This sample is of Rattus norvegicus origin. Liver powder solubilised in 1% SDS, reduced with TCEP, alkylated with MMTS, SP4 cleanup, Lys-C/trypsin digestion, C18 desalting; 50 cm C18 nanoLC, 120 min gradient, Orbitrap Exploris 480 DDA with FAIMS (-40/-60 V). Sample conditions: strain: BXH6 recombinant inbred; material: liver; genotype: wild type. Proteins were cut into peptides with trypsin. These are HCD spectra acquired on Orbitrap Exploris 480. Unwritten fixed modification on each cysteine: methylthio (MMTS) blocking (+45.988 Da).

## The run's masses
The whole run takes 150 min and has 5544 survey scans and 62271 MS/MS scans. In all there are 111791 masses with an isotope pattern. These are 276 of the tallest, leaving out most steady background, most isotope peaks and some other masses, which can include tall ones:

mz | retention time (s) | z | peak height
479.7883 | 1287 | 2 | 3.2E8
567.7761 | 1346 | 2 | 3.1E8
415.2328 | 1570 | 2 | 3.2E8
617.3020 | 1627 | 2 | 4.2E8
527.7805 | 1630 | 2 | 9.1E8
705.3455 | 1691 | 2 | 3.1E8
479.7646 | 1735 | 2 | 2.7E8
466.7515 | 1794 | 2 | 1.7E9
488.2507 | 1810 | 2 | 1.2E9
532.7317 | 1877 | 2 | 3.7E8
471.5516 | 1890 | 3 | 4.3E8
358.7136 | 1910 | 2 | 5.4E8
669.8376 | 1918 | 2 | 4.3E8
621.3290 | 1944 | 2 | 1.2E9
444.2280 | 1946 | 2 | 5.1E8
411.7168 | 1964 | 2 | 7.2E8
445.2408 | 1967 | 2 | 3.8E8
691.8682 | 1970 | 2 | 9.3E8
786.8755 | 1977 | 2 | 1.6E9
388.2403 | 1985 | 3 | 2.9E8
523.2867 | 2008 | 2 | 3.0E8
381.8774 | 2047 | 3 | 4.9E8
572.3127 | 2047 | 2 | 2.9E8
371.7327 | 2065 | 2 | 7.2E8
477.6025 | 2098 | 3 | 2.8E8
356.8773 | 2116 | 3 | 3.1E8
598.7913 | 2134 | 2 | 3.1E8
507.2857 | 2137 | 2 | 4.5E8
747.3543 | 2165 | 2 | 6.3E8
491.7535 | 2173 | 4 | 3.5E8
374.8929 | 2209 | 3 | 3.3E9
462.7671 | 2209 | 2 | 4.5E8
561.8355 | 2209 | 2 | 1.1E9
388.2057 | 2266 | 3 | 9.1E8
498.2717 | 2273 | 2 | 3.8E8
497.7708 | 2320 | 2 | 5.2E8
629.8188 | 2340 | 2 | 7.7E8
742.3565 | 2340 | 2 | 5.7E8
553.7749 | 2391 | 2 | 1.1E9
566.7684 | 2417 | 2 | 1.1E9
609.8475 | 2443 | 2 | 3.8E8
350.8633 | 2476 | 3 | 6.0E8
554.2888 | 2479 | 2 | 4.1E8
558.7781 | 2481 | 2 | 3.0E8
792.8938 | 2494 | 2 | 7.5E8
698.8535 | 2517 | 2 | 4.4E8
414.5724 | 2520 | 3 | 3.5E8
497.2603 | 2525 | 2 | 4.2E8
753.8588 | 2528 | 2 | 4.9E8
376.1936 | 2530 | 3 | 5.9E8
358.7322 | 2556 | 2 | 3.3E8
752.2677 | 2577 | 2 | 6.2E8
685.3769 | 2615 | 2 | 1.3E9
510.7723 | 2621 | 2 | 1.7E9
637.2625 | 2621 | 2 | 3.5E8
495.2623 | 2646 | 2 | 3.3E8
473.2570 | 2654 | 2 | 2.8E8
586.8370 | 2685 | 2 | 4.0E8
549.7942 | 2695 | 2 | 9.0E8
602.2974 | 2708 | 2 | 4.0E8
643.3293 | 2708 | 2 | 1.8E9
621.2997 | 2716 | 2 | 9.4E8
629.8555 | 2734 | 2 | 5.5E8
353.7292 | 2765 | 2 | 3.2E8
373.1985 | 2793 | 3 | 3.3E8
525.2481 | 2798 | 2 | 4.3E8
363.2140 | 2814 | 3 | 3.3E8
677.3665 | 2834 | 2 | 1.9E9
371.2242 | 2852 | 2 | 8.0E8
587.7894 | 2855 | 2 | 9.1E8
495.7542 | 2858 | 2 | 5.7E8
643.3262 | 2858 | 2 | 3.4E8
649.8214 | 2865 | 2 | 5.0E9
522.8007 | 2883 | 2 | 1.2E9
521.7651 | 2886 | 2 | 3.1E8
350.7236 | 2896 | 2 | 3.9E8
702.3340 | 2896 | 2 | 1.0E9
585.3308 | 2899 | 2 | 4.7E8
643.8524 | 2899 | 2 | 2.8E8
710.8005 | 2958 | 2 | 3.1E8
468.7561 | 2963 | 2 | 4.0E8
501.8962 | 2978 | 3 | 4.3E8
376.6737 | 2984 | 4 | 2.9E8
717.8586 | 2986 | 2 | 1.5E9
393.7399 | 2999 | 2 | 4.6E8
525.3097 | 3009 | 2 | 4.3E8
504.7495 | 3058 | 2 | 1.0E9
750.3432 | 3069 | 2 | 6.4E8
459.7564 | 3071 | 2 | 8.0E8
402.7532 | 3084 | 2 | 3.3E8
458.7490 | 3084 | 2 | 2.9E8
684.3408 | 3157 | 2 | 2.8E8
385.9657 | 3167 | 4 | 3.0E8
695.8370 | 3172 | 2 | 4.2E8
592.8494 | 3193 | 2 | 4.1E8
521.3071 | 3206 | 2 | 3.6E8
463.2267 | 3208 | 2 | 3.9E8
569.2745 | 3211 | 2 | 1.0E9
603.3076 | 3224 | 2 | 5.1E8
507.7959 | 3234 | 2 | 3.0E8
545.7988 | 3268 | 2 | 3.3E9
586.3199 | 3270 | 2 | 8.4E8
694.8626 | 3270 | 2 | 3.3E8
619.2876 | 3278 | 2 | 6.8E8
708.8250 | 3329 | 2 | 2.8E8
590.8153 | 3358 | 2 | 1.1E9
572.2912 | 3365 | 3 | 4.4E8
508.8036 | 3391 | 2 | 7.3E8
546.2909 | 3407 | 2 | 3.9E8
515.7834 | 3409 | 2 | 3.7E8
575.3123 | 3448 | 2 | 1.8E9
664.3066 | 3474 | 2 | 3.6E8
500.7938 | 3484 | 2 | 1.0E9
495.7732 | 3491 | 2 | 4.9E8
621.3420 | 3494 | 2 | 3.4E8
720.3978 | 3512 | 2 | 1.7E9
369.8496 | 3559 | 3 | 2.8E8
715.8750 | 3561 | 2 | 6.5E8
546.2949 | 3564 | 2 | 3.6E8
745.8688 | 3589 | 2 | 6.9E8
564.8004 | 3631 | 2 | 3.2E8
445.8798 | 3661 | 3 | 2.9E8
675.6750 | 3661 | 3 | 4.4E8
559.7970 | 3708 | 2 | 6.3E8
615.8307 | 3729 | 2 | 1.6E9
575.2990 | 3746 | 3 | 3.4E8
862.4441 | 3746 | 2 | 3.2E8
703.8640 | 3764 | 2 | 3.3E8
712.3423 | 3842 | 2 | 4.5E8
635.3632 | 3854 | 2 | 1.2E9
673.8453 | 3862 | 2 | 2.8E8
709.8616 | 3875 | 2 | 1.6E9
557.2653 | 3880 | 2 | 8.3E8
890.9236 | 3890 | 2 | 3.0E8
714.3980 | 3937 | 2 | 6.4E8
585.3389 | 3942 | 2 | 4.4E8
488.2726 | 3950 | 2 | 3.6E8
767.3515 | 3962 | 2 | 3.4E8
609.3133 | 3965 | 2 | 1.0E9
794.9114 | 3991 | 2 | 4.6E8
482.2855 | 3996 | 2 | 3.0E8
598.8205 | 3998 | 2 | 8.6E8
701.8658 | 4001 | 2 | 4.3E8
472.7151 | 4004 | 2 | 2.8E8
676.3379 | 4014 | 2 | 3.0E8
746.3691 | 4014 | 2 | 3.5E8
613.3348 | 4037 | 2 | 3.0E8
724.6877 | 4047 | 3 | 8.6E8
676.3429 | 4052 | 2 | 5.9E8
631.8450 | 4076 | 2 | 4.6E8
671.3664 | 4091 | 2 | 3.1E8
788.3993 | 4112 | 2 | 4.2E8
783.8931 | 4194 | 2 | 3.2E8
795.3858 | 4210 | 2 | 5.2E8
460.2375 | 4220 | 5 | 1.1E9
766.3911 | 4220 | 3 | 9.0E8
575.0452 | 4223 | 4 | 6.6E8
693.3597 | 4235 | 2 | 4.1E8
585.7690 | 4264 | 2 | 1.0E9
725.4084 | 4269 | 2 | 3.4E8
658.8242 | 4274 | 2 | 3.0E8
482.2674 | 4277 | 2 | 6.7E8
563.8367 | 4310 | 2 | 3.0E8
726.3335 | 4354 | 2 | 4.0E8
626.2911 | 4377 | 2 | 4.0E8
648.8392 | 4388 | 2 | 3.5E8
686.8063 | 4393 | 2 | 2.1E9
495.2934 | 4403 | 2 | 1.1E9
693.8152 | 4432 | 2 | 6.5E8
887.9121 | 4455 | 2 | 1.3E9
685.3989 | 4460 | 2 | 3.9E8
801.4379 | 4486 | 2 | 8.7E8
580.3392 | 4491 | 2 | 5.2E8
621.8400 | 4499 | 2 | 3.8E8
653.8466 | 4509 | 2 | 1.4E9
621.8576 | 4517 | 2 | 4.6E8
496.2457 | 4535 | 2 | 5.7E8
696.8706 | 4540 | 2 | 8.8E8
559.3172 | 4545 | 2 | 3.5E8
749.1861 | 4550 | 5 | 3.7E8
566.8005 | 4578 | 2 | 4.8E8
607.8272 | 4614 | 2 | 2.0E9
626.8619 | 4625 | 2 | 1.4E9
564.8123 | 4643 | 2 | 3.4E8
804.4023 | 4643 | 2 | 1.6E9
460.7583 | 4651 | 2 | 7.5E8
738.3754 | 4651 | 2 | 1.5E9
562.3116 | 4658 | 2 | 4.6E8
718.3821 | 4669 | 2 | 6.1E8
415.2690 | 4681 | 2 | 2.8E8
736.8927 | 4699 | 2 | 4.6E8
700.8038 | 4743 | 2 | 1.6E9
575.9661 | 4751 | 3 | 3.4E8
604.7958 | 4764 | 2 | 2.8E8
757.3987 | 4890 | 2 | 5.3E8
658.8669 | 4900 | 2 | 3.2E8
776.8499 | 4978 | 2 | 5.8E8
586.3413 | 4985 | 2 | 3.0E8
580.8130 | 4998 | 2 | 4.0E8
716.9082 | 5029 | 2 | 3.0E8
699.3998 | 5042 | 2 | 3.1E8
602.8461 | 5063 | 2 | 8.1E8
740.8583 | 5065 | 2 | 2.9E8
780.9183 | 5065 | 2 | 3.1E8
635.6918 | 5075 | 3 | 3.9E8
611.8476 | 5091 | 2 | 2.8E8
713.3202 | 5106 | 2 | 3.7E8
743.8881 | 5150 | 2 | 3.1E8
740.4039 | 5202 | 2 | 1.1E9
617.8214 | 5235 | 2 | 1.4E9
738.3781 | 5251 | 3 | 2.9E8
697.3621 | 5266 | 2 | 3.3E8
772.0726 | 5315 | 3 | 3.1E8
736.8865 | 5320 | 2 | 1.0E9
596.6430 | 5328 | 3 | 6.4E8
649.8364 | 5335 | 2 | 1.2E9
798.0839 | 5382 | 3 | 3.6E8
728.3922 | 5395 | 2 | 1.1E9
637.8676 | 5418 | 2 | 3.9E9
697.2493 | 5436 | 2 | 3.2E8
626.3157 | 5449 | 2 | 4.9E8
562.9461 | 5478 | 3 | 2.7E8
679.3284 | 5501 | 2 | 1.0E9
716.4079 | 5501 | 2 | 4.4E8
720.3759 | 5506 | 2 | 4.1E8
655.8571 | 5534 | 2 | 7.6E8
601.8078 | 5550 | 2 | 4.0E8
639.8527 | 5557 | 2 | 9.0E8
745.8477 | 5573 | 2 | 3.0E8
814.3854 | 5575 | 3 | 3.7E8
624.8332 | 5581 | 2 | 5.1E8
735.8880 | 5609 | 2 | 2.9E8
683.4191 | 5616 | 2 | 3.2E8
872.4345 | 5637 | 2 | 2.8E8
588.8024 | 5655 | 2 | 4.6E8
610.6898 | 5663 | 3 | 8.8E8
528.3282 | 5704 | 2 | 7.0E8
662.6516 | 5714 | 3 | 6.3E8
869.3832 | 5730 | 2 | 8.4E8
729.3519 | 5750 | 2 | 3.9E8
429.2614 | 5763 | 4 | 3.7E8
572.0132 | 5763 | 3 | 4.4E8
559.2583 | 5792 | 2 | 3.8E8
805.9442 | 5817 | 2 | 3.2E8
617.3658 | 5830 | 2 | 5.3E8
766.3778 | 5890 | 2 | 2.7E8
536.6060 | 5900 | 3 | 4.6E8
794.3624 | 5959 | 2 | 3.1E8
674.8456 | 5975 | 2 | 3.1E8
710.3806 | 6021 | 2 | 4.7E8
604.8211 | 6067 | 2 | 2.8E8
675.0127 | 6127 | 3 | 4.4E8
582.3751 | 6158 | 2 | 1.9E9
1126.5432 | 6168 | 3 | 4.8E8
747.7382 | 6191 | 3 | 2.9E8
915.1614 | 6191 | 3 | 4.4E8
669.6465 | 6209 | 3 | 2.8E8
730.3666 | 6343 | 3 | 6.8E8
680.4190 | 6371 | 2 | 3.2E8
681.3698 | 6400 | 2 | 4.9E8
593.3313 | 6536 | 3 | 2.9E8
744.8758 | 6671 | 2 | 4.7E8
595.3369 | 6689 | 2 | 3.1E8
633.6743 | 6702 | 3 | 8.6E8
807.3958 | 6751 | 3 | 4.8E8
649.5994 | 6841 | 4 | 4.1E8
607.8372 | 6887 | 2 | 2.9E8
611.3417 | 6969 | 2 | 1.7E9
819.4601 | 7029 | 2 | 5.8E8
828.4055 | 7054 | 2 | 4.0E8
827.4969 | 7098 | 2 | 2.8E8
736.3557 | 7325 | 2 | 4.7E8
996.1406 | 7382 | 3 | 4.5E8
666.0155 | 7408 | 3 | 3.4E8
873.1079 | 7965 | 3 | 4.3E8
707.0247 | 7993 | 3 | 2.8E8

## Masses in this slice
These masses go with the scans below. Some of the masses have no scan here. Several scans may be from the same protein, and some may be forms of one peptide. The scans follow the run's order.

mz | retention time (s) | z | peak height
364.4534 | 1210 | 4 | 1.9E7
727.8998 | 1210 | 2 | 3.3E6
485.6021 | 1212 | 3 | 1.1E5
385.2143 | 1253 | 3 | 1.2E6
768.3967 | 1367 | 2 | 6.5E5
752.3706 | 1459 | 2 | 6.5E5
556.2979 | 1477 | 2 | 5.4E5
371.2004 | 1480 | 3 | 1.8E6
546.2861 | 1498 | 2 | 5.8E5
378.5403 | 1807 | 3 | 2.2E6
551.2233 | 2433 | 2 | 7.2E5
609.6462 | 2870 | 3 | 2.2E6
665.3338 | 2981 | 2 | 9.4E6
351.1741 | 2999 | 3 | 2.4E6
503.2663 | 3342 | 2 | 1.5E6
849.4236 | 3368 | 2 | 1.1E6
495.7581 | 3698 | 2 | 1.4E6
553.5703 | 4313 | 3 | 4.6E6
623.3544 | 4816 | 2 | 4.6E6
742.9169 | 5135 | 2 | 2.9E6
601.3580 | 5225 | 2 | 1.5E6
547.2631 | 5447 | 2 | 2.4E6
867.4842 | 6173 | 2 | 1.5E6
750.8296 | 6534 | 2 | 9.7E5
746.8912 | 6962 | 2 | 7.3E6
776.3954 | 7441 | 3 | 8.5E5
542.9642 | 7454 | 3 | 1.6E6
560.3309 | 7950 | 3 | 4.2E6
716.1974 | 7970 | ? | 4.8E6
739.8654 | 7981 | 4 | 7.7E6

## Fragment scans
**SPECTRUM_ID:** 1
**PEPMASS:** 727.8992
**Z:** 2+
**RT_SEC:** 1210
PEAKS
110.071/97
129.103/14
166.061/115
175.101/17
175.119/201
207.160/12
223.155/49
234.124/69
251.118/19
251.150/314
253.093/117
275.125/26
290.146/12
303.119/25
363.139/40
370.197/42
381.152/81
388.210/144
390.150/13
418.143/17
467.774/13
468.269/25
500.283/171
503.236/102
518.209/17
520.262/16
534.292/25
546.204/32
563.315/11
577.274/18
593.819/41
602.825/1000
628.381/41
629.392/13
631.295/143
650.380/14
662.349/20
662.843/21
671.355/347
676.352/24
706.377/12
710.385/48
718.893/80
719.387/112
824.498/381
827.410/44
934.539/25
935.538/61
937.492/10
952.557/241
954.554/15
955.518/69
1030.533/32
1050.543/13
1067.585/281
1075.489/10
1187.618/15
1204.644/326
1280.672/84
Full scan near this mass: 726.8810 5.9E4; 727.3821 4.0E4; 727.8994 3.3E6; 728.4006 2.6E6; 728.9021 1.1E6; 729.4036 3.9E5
What each peak is: 110.071 -> Imm-H; 175.119 -> y1; 223.155 -> a2; 251.150 -> b2; 253.093 -> int. HD; 275.125 -> int. HH; 290.146 -> y2; 370.197 -> b3-H2O; 381.152 -> int. HDQ; 388.210 -> b3; 390.150 -> int. HHD; 467.774 -> y8-H2O++; 468.269 -> y8-NH3++; 500.283 -> y4; 503.236 -> b4; 518.209 -> int. HHDQ; 534.292 -> y9++; 593.819 -> y10-H2O++; 602.825 -> y10++; 628.381 -> y5; 631.295 -> b5; 662.349 -> y11-H2O++; 662.843 -> y11-NH3++; 671.355 -> y11++; 718.893 -> precursor-H2O++; 719.387 -> precursor-NH3++; 824.498 -> y7; 827.410 -> b7; 934.539 -> y8-H2O; 935.538 -> y8-NH3; 937.492 -> b8-H2O; 952.557 -> y8; 955.518 -> b8; 1067.585 -> y9; 1187.618 -> y10-NH3; 1204.644 -> y10; 1280.672 -> b11
Rank 1: IHHDQPVKPLDR
Reliability: 0.99

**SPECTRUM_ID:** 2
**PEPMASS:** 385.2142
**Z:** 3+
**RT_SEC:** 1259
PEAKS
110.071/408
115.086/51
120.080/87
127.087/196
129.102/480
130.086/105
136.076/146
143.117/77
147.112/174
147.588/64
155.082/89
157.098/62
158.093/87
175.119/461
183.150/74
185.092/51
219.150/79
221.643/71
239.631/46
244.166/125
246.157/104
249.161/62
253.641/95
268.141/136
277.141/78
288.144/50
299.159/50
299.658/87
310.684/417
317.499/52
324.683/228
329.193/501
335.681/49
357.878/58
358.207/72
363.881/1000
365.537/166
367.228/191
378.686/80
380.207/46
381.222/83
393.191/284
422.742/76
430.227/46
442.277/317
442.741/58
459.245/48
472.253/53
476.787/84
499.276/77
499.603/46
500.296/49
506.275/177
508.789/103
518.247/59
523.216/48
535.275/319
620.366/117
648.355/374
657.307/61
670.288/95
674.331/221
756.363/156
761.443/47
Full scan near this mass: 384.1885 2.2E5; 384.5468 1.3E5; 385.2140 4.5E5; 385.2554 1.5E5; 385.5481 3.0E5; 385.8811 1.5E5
What each peak is: 110.071 -> Imm-H; 147.588 -> b2++; 158.093 -> y1-NH3; 175.119 -> y1; 221.643 -> y4-CH4SO++; 239.631 -> b4++; 246.157 -> y2; 253.641 -> y4++; 268.141 -> b5++; 277.141 -> b2-NH3; 324.683 -> b6++; 329.193 -> y3-CH4SO; 363.881 -> precursor-CH4SO+++; 381.222 -> b7++; 393.191 -> y3; 442.277 -> y4-CH4SO; 476.787 -> y9-CH4SO++; 506.275 -> y4; 508.789 -> y9++; 518.247 -> b5-NH3; 535.275 -> b5; 620.366 -> a6; 648.355 -> b6; 761.443 -> b7
Rank 1: HRPSGLIM[Oxidation]AR
Reliability: 0.99

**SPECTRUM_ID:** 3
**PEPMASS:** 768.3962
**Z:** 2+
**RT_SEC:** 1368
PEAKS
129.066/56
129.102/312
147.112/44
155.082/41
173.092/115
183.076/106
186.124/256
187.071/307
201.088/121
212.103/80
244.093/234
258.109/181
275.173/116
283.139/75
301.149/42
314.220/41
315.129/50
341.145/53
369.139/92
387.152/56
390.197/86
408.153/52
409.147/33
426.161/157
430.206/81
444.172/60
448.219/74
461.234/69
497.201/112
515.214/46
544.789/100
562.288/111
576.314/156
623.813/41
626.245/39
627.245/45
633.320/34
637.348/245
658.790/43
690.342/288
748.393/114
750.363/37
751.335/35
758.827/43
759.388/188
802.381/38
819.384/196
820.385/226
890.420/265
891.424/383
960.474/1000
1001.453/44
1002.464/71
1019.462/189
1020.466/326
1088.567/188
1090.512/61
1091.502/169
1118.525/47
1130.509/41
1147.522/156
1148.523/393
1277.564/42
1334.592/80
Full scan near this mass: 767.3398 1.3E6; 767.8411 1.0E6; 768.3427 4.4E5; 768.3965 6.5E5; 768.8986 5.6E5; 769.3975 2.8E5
What each peak is: 301.149 -> int. DGK; 314.220 -> int. GKK; 430.206 -> b4-H2O; 448.219 -> b4; 544.789 -> y10++; 576.314 -> b5; 637.348 -> y12++; 748.393 -> y7; 759.388 -> precursor-H2O++; 960.474 -> y9; 1088.567 -> y10
Rank 1: FDGKKPDTLGSNTR
Reliability: 0.90
Likely also present: EAGEGAEAEGATADGAK (2+, m/z 767.34): 147.112 -> y1; 201.088 -> b2; 258.109 -> b3; 275.173 -> y3; 387.152 -> b4; 390.197 -> y4; 444.172 -> b5; 461.234 -> y5; 633.320 -> y7; 690.342 -> y8; 819.384 -> y9; 890.420 -> y10; 1019.462 -> y11; 1147.522 -> y13

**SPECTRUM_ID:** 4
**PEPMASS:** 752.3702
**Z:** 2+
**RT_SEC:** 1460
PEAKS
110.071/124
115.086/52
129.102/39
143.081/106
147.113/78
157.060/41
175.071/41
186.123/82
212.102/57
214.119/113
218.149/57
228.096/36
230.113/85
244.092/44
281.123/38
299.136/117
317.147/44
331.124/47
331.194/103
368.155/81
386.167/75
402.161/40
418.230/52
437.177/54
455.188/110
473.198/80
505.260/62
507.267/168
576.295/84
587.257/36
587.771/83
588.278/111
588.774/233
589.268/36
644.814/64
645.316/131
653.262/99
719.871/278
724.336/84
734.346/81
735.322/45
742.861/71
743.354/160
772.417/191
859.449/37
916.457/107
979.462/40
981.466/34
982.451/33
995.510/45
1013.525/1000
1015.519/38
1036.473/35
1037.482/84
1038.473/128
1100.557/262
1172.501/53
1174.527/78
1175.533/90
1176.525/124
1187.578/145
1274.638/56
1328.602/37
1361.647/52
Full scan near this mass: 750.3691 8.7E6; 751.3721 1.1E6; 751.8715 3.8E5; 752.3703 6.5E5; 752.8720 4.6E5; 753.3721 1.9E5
What each peak is: 115.086 -> a2; 129.102 -> y1-H2O; 143.081 -> b2; 147.113 -> y1; 157.060 -> int. SS-H2O; 175.071 -> int. SS; 212.102 -> b3-H2O; 230.113 -> b3; 299.136 -> b4-H2O; 317.147 -> b4; 331.194 -> y3; 386.167 -> b5-H2O; 418.230 -> y4; 473.198 -> b6-H2O; 505.260 -> y5; 507.267 -> y11++; 576.295 -> y6; 743.354 -> precursor-H2O++; 772.417 -> y8; 859.449 -> y9; 916.457 -> y10; 981.466 -> b12-H2O; 995.510 -> y11-H2O; 1013.525 -> y11; 1100.557 -> y12; 1187.578 -> y13; 1274.638 -> y14; 1361.647 -> y15
Rank 1: AASSSSPGSPVASSPSK
Reliability: 0.99

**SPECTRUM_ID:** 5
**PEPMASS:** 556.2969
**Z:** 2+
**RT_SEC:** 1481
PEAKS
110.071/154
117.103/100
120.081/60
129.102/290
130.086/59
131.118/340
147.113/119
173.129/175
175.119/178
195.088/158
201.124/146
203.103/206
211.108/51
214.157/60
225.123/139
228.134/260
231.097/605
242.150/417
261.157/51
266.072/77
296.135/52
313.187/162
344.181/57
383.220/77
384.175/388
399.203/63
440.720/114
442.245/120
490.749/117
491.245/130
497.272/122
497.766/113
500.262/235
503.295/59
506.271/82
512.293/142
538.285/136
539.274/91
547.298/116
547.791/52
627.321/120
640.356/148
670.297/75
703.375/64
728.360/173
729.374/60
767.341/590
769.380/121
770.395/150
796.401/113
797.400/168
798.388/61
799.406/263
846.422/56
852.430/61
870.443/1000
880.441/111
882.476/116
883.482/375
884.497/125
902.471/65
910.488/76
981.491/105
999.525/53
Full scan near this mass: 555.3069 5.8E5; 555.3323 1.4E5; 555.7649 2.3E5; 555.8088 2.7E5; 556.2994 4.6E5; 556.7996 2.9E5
What each peak is: 110.071 -> Imm-H; 175.119 -> y1; 214.157 -> a2; 225.123 -> b2-NH3; 242.150 -> b2; 313.187 -> b3; 490.749 -> y9-H2O++; 491.245 -> y9-NH3++; 512.293 -> y4; 627.321 -> y5; 670.297 -> b7-NH3; 799.406 -> y7; 852.430 -> y8-H2O; 870.443 -> y8
Rank 1: LQAATDSIHR
Reliability: 0.99

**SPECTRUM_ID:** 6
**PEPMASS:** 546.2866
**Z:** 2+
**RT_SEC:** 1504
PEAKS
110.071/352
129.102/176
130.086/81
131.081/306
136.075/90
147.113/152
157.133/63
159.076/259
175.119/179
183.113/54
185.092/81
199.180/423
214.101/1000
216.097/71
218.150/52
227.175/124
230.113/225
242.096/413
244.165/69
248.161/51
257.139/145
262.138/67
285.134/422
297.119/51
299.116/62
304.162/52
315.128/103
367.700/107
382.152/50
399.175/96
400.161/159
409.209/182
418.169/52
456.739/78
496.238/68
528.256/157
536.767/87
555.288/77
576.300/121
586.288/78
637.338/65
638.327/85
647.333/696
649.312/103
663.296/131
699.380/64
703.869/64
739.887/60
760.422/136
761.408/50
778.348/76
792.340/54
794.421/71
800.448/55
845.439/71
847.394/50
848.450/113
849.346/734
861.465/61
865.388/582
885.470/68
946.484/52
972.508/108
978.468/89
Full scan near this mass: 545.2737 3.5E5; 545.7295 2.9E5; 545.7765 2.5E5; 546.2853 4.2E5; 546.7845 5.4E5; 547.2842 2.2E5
What each peak is: 129.102 -> y1-H2O; 130.086 -> y1-NH3; 147.113 -> y1; 199.180 -> a2; 218.150 -> y2; 227.175 -> b2; 649.312 -> y6; 778.348 -> y7; 865.388 -> y8; 978.468 -> y9
Rank 1: LLSETSNEAK
Reliability: 0.99

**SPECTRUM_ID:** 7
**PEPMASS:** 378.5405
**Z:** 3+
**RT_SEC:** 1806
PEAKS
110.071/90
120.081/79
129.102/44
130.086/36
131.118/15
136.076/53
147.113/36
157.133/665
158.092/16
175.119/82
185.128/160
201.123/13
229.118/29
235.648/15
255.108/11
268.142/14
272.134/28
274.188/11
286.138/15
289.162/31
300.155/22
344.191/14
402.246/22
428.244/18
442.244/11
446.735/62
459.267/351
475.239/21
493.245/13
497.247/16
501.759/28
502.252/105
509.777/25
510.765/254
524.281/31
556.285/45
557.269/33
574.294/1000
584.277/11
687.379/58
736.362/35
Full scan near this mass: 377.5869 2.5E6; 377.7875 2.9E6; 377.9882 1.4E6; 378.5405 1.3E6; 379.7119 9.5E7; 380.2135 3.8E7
What each peak is: 136.076 -> Imm-Y; 158.092 -> y1-NH3; 175.119 -> y1; 274.188 -> y2; 446.735 -> y7++; 501.759 -> y8-H2O++; 502.252 -> y8-NH3++; 510.765 -> y8++; 524.281 -> y4; 736.362 -> y6
Rank 1: LQRPDSYVR
Reliability: 0.99

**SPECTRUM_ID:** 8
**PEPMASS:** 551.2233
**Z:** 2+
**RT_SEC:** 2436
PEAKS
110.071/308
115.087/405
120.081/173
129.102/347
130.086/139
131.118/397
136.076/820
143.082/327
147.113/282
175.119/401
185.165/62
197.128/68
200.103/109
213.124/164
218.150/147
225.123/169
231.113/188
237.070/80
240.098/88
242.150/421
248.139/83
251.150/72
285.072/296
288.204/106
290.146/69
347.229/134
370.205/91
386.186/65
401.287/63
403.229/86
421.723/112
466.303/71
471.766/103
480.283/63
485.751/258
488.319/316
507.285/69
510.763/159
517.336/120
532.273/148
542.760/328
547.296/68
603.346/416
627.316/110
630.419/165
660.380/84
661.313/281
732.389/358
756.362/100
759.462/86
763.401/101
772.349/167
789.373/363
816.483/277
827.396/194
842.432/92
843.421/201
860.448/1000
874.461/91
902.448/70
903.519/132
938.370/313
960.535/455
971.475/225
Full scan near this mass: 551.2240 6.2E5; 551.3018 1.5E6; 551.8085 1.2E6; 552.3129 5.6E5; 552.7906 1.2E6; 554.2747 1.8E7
What each peak is: 136.076 -> Imm-Y; 175.119 -> y1; 285.072 -> a2; 290.146 -> y2; 386.186 -> y6-H2O++; 403.229 -> y3; 532.273 -> y4; 661.313 -> y5; 772.349 -> y6-NH3; 789.373 -> y6; 938.370 -> y7
Rank 1: YCQEELDR
Reliability: 0.99
Likely also present: AAGSGELAVTVK (2+, m/z 551.81): 143.082 -> b2; 147.113 -> y1; 200.103 -> b3; 347.229 -> y3; 517.336 -> y5; 630.419 -> y6; 759.462 -> y7; 816.483 -> y8; 903.519 -> y9; 960.535 -> y10

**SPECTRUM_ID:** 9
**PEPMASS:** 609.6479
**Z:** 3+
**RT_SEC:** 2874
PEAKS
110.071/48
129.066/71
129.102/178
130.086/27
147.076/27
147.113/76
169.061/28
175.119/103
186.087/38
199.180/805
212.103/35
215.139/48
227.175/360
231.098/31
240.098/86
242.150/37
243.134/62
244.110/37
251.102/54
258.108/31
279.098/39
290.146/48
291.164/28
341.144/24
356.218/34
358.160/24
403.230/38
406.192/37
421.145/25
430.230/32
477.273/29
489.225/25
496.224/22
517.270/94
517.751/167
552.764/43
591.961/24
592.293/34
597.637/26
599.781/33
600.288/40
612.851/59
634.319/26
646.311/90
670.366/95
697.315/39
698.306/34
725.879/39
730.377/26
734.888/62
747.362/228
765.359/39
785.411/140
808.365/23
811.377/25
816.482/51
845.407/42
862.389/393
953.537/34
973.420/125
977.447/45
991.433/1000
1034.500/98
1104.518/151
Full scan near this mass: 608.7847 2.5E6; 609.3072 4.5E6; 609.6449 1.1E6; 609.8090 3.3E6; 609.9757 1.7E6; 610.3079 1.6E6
What each peak is: 110.071 -> Imm-H; 129.102 -> y1-H2O; 130.086 -> y1-NH3; 147.113 -> y1; 240.098 -> b2-H2O; 258.108 -> b2; 341.144 -> b3-H2O; 477.273 -> y8++; 612.851 -> y11++; 670.366 -> y12++; 725.879 -> y13-H2O++; 734.888 -> y13++; 785.411 -> y14++; 816.482 -> y7; 953.537 -> y8
Rank 1: EQTEDSALHGIEELKK
Reliability: 0.90

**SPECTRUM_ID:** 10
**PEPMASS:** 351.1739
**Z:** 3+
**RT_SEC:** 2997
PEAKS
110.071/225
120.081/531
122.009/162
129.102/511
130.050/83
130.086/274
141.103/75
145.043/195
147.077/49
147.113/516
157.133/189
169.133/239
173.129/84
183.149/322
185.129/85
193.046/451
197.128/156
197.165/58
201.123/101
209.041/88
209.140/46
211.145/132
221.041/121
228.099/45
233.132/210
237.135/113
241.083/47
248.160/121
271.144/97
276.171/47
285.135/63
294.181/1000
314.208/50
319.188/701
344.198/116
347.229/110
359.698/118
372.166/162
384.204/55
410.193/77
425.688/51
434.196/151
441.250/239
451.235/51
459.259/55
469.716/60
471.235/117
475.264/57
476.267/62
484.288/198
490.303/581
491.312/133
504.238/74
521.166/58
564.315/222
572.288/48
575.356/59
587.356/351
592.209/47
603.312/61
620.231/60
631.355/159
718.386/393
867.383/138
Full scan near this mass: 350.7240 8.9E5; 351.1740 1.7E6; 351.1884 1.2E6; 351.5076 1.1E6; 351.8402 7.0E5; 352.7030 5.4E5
What each peak is: 110.071 -> Imm-H; 120.081 -> Imm-F; 129.102 -> y1-H2O; 130.086 -> y1-NH3; 147.113 -> y1; 157.133 -> a2; 185.129 -> b2; 248.160 -> y2; 347.229 -> y3; 359.698 -> y6++; 372.166 -> int. SFH; 384.204 -> int. FHV; 425.688 -> y7-NH3++; 434.196 -> y7++; 469.716 -> y8++; 471.235 -> int. SFHV; 484.288 -> y4; 521.166 -> int. CSFH; 631.355 -> y5; 718.386 -> y6; 867.383 -> y7
Rank 1: IACSFHVTK
Reliability: 0.99

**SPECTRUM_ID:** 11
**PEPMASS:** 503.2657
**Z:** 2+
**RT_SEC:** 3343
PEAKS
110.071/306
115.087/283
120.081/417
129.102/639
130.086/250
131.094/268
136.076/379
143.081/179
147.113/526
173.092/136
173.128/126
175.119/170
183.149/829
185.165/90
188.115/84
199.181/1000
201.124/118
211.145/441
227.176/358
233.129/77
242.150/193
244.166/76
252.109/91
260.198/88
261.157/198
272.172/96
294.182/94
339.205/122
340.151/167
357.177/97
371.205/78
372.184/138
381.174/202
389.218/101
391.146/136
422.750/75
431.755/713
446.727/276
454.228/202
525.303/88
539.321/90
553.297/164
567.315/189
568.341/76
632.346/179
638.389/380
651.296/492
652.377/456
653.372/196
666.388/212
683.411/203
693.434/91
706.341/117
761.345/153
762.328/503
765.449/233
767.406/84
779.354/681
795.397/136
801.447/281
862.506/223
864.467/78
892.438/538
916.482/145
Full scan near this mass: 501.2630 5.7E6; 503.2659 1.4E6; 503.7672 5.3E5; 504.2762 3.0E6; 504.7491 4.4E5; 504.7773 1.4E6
What each peak is: 129.102 -> y1-H2O; 130.086 -> y1-NH3; 147.113 -> y1; 199.181 -> a2; 227.176 -> b2; 261.157 -> y2; 371.205 -> y3-H2O; 372.184 -> y3-NH3; 389.218 -> y3; 391.146 -> int. LQC; 446.727 -> y7++; 651.296 -> y5; 762.328 -> y6-NH3; 779.354 -> y6; 892.438 -> y7
Rank 1: ILQCLQNK
Reliability: 0.99

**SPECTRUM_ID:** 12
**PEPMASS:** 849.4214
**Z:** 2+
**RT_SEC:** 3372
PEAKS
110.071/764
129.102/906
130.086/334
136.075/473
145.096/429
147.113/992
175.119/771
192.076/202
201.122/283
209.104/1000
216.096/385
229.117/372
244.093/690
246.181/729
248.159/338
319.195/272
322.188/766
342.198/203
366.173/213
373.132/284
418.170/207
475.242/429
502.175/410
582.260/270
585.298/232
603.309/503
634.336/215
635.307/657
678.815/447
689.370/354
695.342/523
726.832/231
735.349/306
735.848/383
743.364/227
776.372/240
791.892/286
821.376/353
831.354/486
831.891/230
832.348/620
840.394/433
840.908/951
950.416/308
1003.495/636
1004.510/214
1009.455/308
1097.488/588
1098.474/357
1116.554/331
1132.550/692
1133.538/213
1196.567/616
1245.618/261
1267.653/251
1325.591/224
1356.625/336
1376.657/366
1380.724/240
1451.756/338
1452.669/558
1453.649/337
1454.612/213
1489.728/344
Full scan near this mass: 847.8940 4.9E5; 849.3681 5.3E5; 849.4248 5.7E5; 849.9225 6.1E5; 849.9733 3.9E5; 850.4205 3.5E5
What each peak is: 110.071 -> Imm-H; 129.102 -> y1-H2O; 130.086 -> y1-NH3; 147.113 -> y1; 201.122 -> a2; 229.117 -> b2; 246.181 -> y2; 342.198 -> b3; 475.242 -> y4; 635.307 -> y11++; 678.815 -> y12++; 689.370 -> y6; 695.342 -> b6; 726.832 -> b13++; 776.372 -> b14++; 791.892 -> y14++; 840.908 -> precursor-NH3++; 1003.495 -> y9; 1009.455 -> b9; 1132.550 -> y10; 1356.625 -> y12; 1452.669 -> b13
Rank 1: DLLSHENAETLNDVK
Reliability: 0.99

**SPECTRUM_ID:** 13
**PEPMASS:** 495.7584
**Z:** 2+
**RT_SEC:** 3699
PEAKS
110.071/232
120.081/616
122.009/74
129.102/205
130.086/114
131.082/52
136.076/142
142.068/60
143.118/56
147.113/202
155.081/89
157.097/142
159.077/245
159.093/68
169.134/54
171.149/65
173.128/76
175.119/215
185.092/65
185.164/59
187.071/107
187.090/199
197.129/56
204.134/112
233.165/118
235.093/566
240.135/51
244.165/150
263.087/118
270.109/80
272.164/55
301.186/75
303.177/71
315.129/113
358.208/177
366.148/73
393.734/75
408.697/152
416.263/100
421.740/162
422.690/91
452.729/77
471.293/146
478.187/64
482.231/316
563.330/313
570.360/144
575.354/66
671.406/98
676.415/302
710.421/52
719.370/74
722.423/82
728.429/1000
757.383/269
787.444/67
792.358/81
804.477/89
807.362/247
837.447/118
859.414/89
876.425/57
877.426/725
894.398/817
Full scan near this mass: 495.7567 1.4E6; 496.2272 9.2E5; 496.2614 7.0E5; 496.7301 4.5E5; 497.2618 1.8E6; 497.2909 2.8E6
What each peak is: 129.102 -> y1-H2O; 130.086 -> y1-NH3; 147.113 -> y1; 235.093 -> a2; 244.165 -> y2; 263.087 -> b2; 301.186 -> y3; 358.208 -> y4; 471.293 -> y5; 570.360 -> y6; 671.406 -> y7; 710.421 -> y8-H2O; 728.429 -> y8; 859.414 -> y9-H2O; 877.426 -> y9
Rank 1: LCGTVLGGPK
Reliability: 0.99

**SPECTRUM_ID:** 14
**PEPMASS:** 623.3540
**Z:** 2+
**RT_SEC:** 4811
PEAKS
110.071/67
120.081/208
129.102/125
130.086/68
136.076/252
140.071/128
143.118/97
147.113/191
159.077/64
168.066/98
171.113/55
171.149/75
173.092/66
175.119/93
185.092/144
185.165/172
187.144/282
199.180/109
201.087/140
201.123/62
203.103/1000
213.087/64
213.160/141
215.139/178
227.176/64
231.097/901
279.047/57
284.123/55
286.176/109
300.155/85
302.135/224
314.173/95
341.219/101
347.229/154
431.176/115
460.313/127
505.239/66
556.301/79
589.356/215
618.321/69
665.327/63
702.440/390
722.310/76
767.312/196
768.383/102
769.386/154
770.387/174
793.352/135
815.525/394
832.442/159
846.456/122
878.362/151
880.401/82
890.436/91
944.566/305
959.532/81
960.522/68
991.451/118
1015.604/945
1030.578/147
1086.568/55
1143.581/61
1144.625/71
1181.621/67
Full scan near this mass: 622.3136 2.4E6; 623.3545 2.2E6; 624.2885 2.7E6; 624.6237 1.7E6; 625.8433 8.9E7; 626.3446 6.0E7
What each peak is: 129.102 -> y1-H2O; 130.086 -> y1-NH3; 147.113 -> y1; 173.092 -> int. EA-CO; 187.144 -> int. LT-CO; 199.180 -> int. LL-CO; 201.087 -> int. EA; 201.123 -> int. TV; 203.103 -> a2; 213.087 -> b2-H2O; 215.139 -> int. LT; 227.176 -> int. LL; 231.097 -> b2; 284.123 -> b3-H2O; 286.176 -> y5-H2O++; 302.135 -> b3; 314.173 -> int. AEL; 347.229 -> y3; 431.176 -> b4; 460.313 -> y4; 589.356 -> y5; 702.440 -> y6; 768.383 -> b7-H2O; 815.525 -> y7; 944.566 -> y8; 1015.604 -> y9
Rank 1: TEAELLELTVK
Reliability: 0.99
Likely also present: ADRDQYELLCLDNTR (3+, m/z 624.29): 175.119 -> y1; 505.239 -> y4; 618.321 -> y5; 767.312 -> y6; 878.362 -> b7; 880.401 -> y7; 991.451 -> b8

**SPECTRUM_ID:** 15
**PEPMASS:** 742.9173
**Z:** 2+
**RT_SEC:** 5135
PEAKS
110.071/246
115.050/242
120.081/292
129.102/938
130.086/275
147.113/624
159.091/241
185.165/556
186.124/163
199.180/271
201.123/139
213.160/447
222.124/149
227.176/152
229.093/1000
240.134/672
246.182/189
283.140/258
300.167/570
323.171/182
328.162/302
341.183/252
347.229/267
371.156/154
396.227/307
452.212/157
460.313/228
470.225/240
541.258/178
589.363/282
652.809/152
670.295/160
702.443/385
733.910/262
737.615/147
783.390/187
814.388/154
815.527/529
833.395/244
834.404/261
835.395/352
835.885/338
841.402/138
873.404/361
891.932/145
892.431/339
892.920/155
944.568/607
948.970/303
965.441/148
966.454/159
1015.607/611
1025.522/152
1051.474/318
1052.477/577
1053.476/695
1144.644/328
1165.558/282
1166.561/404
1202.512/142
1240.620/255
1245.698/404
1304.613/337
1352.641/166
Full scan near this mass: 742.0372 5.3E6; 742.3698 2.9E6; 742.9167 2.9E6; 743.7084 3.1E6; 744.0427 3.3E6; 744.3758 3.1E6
Relative to scan 14, this peptide measures about 239.13 Da heavier. Shared peaks include that scan's y1, y3, y4, y5, y6, y7, y8 and y9. Moved by the same mass: scan 14's b2 to 470.225 (b4 here), b3 to 541.258 (b5 here).
What each peak is: 129.102 -> y1-H2O; 130.086 -> y1-NH3; 147.113 -> y1; 222.124 -> b2-H2O; 240.134 -> b2; 246.182 -> y2; 323.171 -> b3-H2O; 341.183 -> b3; 347.229 -> y3; 452.212 -> b4-H2O; 460.313 -> y4; 470.225 -> b4; 541.258 -> b5; 589.363 -> y5; 702.443 -> y6; 733.910 -> precursor-H2O++; 783.390 -> b7; 815.527 -> y7; 944.568 -> y8; 1015.607 -> y9; 1025.522 -> b9; 1144.644 -> y10; 1245.698 -> y11
Rank 1: [Gln->pyro-Glu]-QKTEAELLELTVK
Reliability: 0.99

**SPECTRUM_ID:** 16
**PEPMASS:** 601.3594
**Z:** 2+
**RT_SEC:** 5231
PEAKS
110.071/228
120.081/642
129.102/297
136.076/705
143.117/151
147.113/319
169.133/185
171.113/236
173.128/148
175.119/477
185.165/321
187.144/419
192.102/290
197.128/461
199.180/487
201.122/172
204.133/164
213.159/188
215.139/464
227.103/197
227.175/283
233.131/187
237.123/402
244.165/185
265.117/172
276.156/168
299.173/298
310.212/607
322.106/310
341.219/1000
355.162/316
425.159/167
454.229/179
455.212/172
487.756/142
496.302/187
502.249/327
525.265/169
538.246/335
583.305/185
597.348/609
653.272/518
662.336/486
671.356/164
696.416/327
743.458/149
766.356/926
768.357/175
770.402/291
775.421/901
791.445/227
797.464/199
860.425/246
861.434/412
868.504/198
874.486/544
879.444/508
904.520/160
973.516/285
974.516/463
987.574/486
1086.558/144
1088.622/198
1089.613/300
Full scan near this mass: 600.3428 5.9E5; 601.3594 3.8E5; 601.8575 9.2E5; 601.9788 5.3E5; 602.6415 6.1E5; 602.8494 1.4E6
What each peak is: 129.102 -> y1-H2O; 147.113 -> y1; 187.144 -> a2; 197.128 -> b2-H2O; 204.133 -> y2; 215.139 -> b2; 310.212 -> b3-H2O; 662.336 -> y6; 775.421 -> y7; 874.486 -> y8; 987.574 -> y9; 1088.622 -> y10
Rank 1: LTLVISELEGK
Reliability: 0.99
Likely also present: YTPEQVAM[Oxidation]ATVTALHR (3+, m/z 601.97): 175.119 -> y1; 265.117 -> b2; 496.302 -> y4; 597.348 -> y5; 696.416 -> y6; 797.464 -> y7; 868.504 -> y8

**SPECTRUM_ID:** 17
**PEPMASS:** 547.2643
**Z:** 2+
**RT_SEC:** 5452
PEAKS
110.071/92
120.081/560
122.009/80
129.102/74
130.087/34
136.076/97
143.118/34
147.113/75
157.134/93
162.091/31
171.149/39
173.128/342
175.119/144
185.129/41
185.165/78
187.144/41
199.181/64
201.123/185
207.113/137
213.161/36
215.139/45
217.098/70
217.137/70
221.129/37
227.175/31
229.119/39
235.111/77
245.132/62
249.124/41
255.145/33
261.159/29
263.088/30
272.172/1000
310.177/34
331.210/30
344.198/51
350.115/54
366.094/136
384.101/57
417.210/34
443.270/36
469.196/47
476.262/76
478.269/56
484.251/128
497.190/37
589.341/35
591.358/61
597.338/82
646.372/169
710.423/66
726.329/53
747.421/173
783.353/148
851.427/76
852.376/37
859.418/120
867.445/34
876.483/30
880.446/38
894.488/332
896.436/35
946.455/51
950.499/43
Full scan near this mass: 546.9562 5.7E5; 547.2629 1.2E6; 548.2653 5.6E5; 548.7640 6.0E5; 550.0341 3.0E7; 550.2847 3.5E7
What each peak is: 120.081 -> Imm-F; 175.119 -> y1; 199.181 -> int. LL-CO; 207.113 -> a2; 217.098 -> b2-H2O; 227.175 -> int. LL; 235.111 -> b2; 255.145 -> y2-NH3; 263.088 -> int. CL; 272.172 -> y2; 366.094 -> b3-H2O; 384.101 -> b3; 469.196 -> a4; 484.251 -> y4; 497.190 -> b4; 597.338 -> y5; 710.423 -> y6; 859.418 -> y7; 946.455 -> y8
Rank 1: FSCLLPDPR
Reliability: 0.99

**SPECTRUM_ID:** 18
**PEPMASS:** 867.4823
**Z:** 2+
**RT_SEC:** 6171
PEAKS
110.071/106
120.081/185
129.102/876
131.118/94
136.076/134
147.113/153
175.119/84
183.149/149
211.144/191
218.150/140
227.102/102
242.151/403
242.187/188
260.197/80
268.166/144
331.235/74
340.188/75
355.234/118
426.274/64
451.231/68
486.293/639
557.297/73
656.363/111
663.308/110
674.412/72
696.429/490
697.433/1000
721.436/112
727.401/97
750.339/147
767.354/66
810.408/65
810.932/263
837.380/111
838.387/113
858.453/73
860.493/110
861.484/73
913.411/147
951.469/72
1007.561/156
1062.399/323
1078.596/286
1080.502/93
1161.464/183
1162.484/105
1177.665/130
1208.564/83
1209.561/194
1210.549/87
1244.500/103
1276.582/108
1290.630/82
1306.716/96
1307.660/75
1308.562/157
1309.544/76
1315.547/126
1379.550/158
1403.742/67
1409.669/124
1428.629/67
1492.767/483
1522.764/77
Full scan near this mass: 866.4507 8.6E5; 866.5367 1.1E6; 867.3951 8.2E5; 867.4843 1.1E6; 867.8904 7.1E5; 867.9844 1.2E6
What each peak is: 120.081 -> Imm-F; 129.102 -> y1-H2O; 147.113 -> y1; 218.150 -> y2; 242.187 -> b2; 331.235 -> y3; 557.297 -> b5; 656.363 -> b6; 674.412 -> y6; 727.401 -> b7; 810.932 -> y14++; 860.493 -> y7; 1007.561 -> y8; 1078.596 -> y9; 1177.665 -> y10; 1290.630 -> b11; 1306.716 -> y11; 1403.742 -> b12; 1492.767 -> y13
Rank 1: LKGEEVAFWTELLAK
Reliability: 0.99

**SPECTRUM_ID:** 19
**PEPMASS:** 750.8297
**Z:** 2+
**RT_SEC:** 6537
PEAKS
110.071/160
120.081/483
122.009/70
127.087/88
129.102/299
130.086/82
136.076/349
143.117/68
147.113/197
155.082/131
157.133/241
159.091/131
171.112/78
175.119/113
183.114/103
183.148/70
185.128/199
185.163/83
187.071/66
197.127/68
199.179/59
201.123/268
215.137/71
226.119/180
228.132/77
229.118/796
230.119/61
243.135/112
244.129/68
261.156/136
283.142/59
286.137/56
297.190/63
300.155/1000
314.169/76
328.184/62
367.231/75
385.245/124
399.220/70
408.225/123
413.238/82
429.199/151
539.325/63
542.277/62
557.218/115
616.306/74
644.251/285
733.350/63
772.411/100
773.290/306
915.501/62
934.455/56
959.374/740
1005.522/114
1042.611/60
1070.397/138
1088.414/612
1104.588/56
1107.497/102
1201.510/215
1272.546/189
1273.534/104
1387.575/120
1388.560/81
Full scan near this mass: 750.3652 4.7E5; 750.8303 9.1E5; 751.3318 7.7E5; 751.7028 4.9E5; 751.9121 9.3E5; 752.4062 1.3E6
What each peak is: 120.081 -> Imm-F; 129.102 -> y1-H2O; 130.086 -> y1-NH3; 147.113 -> y1; 157.133 -> int. AL-CO; 159.091 -> Imm-W; 185.128 -> int. AL; 187.071 -> int. DA; 201.123 -> a2; 215.137 -> int. LE-CO; 229.118 -> b2; 243.135 -> int. LE; 244.129 -> y2-NH3; 261.156 -> y2; 300.155 -> b3; 314.169 -> int. ALE; 385.245 -> a4; 408.225 -> y3; 413.238 -> b4; 429.199 -> int. DALE; 542.277 -> b5; 557.218 -> y4; 644.251 -> y5; 773.290 -> y6; 959.374 -> y7; 1070.397 -> y8-H2O; 1088.414 -> y8; 1201.510 -> y9; 1272.546 -> y10; 1387.575 -> y11
Rank 1: LDALEWESCFNK
Reliability: 0.99

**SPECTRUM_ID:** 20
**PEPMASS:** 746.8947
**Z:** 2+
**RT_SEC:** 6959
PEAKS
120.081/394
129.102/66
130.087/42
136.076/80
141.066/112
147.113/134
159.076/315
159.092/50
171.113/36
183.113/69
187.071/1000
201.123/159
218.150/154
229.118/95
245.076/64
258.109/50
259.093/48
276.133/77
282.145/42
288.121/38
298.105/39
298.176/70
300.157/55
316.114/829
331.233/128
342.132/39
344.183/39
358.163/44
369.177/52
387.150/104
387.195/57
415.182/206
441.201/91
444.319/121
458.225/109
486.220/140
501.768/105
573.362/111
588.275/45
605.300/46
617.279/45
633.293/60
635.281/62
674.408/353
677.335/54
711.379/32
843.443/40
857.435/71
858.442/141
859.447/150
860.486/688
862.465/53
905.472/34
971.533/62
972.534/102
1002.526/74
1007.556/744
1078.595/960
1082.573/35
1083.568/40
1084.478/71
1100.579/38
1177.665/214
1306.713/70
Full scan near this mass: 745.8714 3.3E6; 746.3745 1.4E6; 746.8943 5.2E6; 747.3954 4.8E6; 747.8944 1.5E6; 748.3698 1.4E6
Compared with scan 18, this peptide measures about 241.18 Da lighter. Recurring here: that scan's y2, y3, y6, y7, y8, y9, y10 and y11. Moved by the same mass: scan 18's b5 to 316.114 (b3 here), b6 to 415.182 (b4 here), b7 to 486.220 (b5 here).
What each peak is: 120.081 -> Imm-F; 129.102 -> y1-H2O; 130.087 -> y1-NH3; 147.113 -> y1; 159.076 -> a2; 159.092 -> Imm-W; 171.113 -> int. VA; 187.071 -> b2; 201.123 -> y2-NH3; 218.150 -> y2; 229.118 -> int. EV; 259.093 -> int. EE; 282.145 -> int. EVA-H2O; 288.121 -> a3; 298.105 -> b3-H2O; 300.157 -> int. EVA; 316.114 -> b3; 331.233 -> y3; 344.183 -> int. TEL; 358.163 -> int. EEV; 415.182 -> b4; 444.319 -> y4; 458.225 -> a5; 486.220 -> b5; 573.362 -> y5; 633.293 -> b6; 674.408 -> y6; 860.486 -> y7; 1007.556 -> y8; 1078.595 -> y9; 1177.665 -> y10; 1306.713 -> y11
Rank 1: GEEVAFWTELLAK
Reliability: 0.99

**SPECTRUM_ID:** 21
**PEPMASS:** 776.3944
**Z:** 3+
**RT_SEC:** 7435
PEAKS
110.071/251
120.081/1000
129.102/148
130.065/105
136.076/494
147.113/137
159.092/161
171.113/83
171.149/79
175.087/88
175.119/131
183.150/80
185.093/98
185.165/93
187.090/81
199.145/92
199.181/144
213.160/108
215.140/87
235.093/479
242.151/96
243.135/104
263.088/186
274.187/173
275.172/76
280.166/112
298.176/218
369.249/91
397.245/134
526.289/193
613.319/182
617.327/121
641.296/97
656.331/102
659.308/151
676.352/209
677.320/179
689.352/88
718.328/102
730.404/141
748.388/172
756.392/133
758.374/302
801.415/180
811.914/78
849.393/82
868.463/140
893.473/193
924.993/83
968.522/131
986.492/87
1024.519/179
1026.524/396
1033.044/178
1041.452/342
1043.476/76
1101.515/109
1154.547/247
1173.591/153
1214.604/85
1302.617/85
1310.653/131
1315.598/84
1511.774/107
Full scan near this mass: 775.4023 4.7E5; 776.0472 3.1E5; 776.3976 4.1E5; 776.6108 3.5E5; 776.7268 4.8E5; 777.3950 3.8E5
What each peak is: 110.071 -> Imm-H; 120.081 -> Imm-F; 175.119 -> y1; 235.093 -> a2; 263.088 -> b2; 274.187 -> y2; 280.166 -> int. PLS-H2O; 298.176 -> int. PLS; 801.415 -> y7; 811.914 -> y14++; 868.463 -> y15++; 924.993 -> y16++; 968.522 -> y17++; 1024.519 -> y18-NH3++; 1026.524 -> y9; 1033.044 -> y18++; 1173.591 -> y10; 1310.653 -> y11
Rank 1: CIESLLQAIHFPQPLSDDVR
Reliability: 0.99

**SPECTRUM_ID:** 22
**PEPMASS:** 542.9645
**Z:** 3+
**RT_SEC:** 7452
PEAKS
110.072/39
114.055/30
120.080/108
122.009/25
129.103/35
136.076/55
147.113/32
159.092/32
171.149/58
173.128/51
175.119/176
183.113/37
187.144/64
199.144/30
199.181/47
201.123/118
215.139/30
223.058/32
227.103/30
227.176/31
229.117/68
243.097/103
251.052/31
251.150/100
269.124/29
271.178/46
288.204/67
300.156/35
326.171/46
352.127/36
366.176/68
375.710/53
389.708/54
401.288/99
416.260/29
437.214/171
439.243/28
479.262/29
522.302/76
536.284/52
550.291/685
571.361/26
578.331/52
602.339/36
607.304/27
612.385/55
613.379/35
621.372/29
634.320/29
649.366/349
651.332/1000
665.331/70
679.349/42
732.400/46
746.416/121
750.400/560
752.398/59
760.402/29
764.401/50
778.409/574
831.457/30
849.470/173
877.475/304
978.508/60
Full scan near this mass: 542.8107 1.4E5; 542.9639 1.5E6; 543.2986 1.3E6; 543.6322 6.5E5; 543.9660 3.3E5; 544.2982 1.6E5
What each peak is: 110.072 -> Imm-H; 171.149 -> int. VV-CO; 173.128 -> int. VT-CO; 175.119 -> y1; 183.113 -> int. VT-H2O; 199.144 -> int. VV; 199.181 -> int. LL-CO; 201.123 -> int. VT; 223.058 -> int. TC-CO; 227.176 -> int. LL; 229.117 -> int. VE; 251.052 -> int. TC; 251.150 -> b2; 271.178 -> y2-NH3; 288.204 -> y2; 300.156 -> int. DAI; 326.171 -> y5++; 366.176 -> b3; 389.708 -> b7++; 401.288 -> y3; 437.214 -> b4; 439.243 -> b8++; 621.372 -> a6; 649.366 -> b6; 651.332 -> y5; 750.400 -> y6; 760.402 -> b7-H2O; 778.409 -> b7; 831.457 -> y7-H2O; 849.470 -> y7; 877.475 -> b8; 978.508 -> y8
Rank 1: LHDAIVEVVTCLLR
Reliability: 0.98

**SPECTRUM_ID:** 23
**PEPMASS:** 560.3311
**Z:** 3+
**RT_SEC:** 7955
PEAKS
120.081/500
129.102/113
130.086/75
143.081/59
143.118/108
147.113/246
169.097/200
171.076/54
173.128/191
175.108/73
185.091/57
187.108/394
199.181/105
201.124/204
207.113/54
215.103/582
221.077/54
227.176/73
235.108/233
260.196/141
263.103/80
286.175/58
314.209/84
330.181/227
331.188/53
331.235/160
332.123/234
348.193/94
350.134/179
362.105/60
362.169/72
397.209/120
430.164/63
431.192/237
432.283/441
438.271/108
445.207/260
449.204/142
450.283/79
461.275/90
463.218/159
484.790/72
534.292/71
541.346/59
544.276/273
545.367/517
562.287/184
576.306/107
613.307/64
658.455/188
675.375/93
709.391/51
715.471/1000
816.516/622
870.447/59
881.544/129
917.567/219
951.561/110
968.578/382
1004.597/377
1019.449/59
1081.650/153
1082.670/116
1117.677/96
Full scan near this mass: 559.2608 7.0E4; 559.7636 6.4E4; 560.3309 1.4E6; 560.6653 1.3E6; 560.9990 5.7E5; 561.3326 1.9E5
What each peak is: 120.081 -> Imm-F; 129.102 -> y1-H2O; 130.086 -> y1-NH3; 147.113 -> y1; 173.128 -> int. SI-CO; 187.108 -> a2; 199.181 -> int. IL-CO; 201.124 -> int. SI; 207.113 -> int. FS-CO; 215.103 -> b2; 227.176 -> int. IL; 235.108 -> int. FS; 260.196 -> y2; 263.103 -> int. DF; 286.175 -> int. LTA; 314.209 -> y3-NH3; 330.181 -> int. FSI-H2O; 331.235 -> y3; 332.123 -> int. DFS-H2O; 348.193 -> int. FSI; 350.134 -> int. DFS; 362.169 -> b3; 431.192 -> b4-H2O; 432.283 -> y4; 449.204 -> b4; 450.283 -> y9-H2O++; 461.275 -> int. FSIL; 463.218 -> int. DFSI; 534.292 -> a5; 544.276 -> b5-H2O; 545.367 -> y5; 562.287 -> b5; 658.455 -> y6; 675.375 -> b6; 715.471 -> y7; 816.516 -> y8; 917.567 -> y9; 1004.597 -> y10; 1117.677 -> y11
Rank 1: VDFSILSTTGLLTALK
Reliability: 0.90

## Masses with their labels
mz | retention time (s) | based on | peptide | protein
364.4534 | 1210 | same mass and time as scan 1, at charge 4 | IHHDQPVKPLDR | Ugt2b1 (or a close relative)
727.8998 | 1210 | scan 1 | IHHDQPVKPLDR | Ugt2b1 (or a close relative)
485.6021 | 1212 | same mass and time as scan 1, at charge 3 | IHHDQPVKPLDR | Ugt2b1 (or a close relative)
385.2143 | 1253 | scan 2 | HRPSGLIM[Oxidation]AR | Map2k2
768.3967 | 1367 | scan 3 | FDGKKPDTLGSNTR | Ugt2b1
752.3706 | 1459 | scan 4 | AASSSSPGSPVASSPSK | Gbf1
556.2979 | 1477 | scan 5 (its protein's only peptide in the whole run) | LQAATDSIHR | Bloc1s5 (rests on one peptide)
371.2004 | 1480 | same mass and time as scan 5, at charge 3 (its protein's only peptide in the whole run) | LQAATDSIHR | Bloc1s5 (rests on one peptide)
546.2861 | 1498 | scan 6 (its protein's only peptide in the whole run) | LLSETSNEAK | Tspan8 (rests on one peptide)
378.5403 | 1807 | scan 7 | LQRPDSYVR | Abhd4
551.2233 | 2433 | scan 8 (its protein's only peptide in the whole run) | YCQEELDR | Abcg3 (rests on one peptide)
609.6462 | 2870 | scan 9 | EQTEDSALHGIEELKK | Gckr
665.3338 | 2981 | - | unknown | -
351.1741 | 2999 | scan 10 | IACSFHVTK | Oxnad1
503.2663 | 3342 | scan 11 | ILQCLQNK | Abhd4
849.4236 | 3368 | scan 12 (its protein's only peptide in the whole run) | DLLSHENAETLNDVK | Mcu (rests on one peptide)
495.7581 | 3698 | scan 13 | LCGTVLGGPK | Ctsb
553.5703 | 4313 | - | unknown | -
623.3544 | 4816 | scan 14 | TEAELLELTVK | Ces1c
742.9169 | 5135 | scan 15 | [Gln->pyro-Glu]-QKTEAELLELTVK | Ces1c
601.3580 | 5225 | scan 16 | LTLVISELEGK | Trim26
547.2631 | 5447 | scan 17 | FSCLLPDPR | Gbf1
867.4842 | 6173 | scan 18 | LKGEEVAFWTELLAK | Ces1c
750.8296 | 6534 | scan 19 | LDALEWESCFNK | Gbf1
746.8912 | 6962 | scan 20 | GEEVAFWTELLAK | Ces1c
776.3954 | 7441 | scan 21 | CIESLLQAIHFPQPLSDDVR | Gckr
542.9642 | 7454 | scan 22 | LHDAIVEVVTCLLR | Dnm1l
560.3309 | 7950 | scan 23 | VDFSILSTTGLLTALK | Ugt2b1
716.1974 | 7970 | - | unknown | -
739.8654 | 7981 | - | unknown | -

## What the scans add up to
- Scans 1, 3 and 23: 3 peptides of UDP-glucuronosyltransferase 2B1 (Ugt2b1, P09875). These scans cover residues 340-353, 416-431 and 449-460 of its 529 residues. 1 of the peptides could also come from a close relative.
- Scans 4, 17 and 19: 3 peptides of Golgi brefeldin A resistant guanine nucleotide exchange factor 1 (Gbf1, F1M8X9). These scans cover residues 684-692, 1583-1594 and 1779-1795 of its 1862 residues.
- Scans 7 and 11: 2 peptides of (Lyso)-N-acylphosphatidylethanolamine lipase (Abhd4, D3ZAW4). These scans cover residues 48-55 and 316-324 of its 355 residues.
- Scans 9 and 21: 2 peptides of Glucokinase regulatory protein (Gckr, Q07071). These scans cover residues 150-165 and 534-553 of its 627 residues.
- Scans 14, 15, 18 and 20: 4 peptides of Carboxylesterase 1C (Ces1c, P10959). These scans cover residues 287-299 and 524-538 of its 549 residues.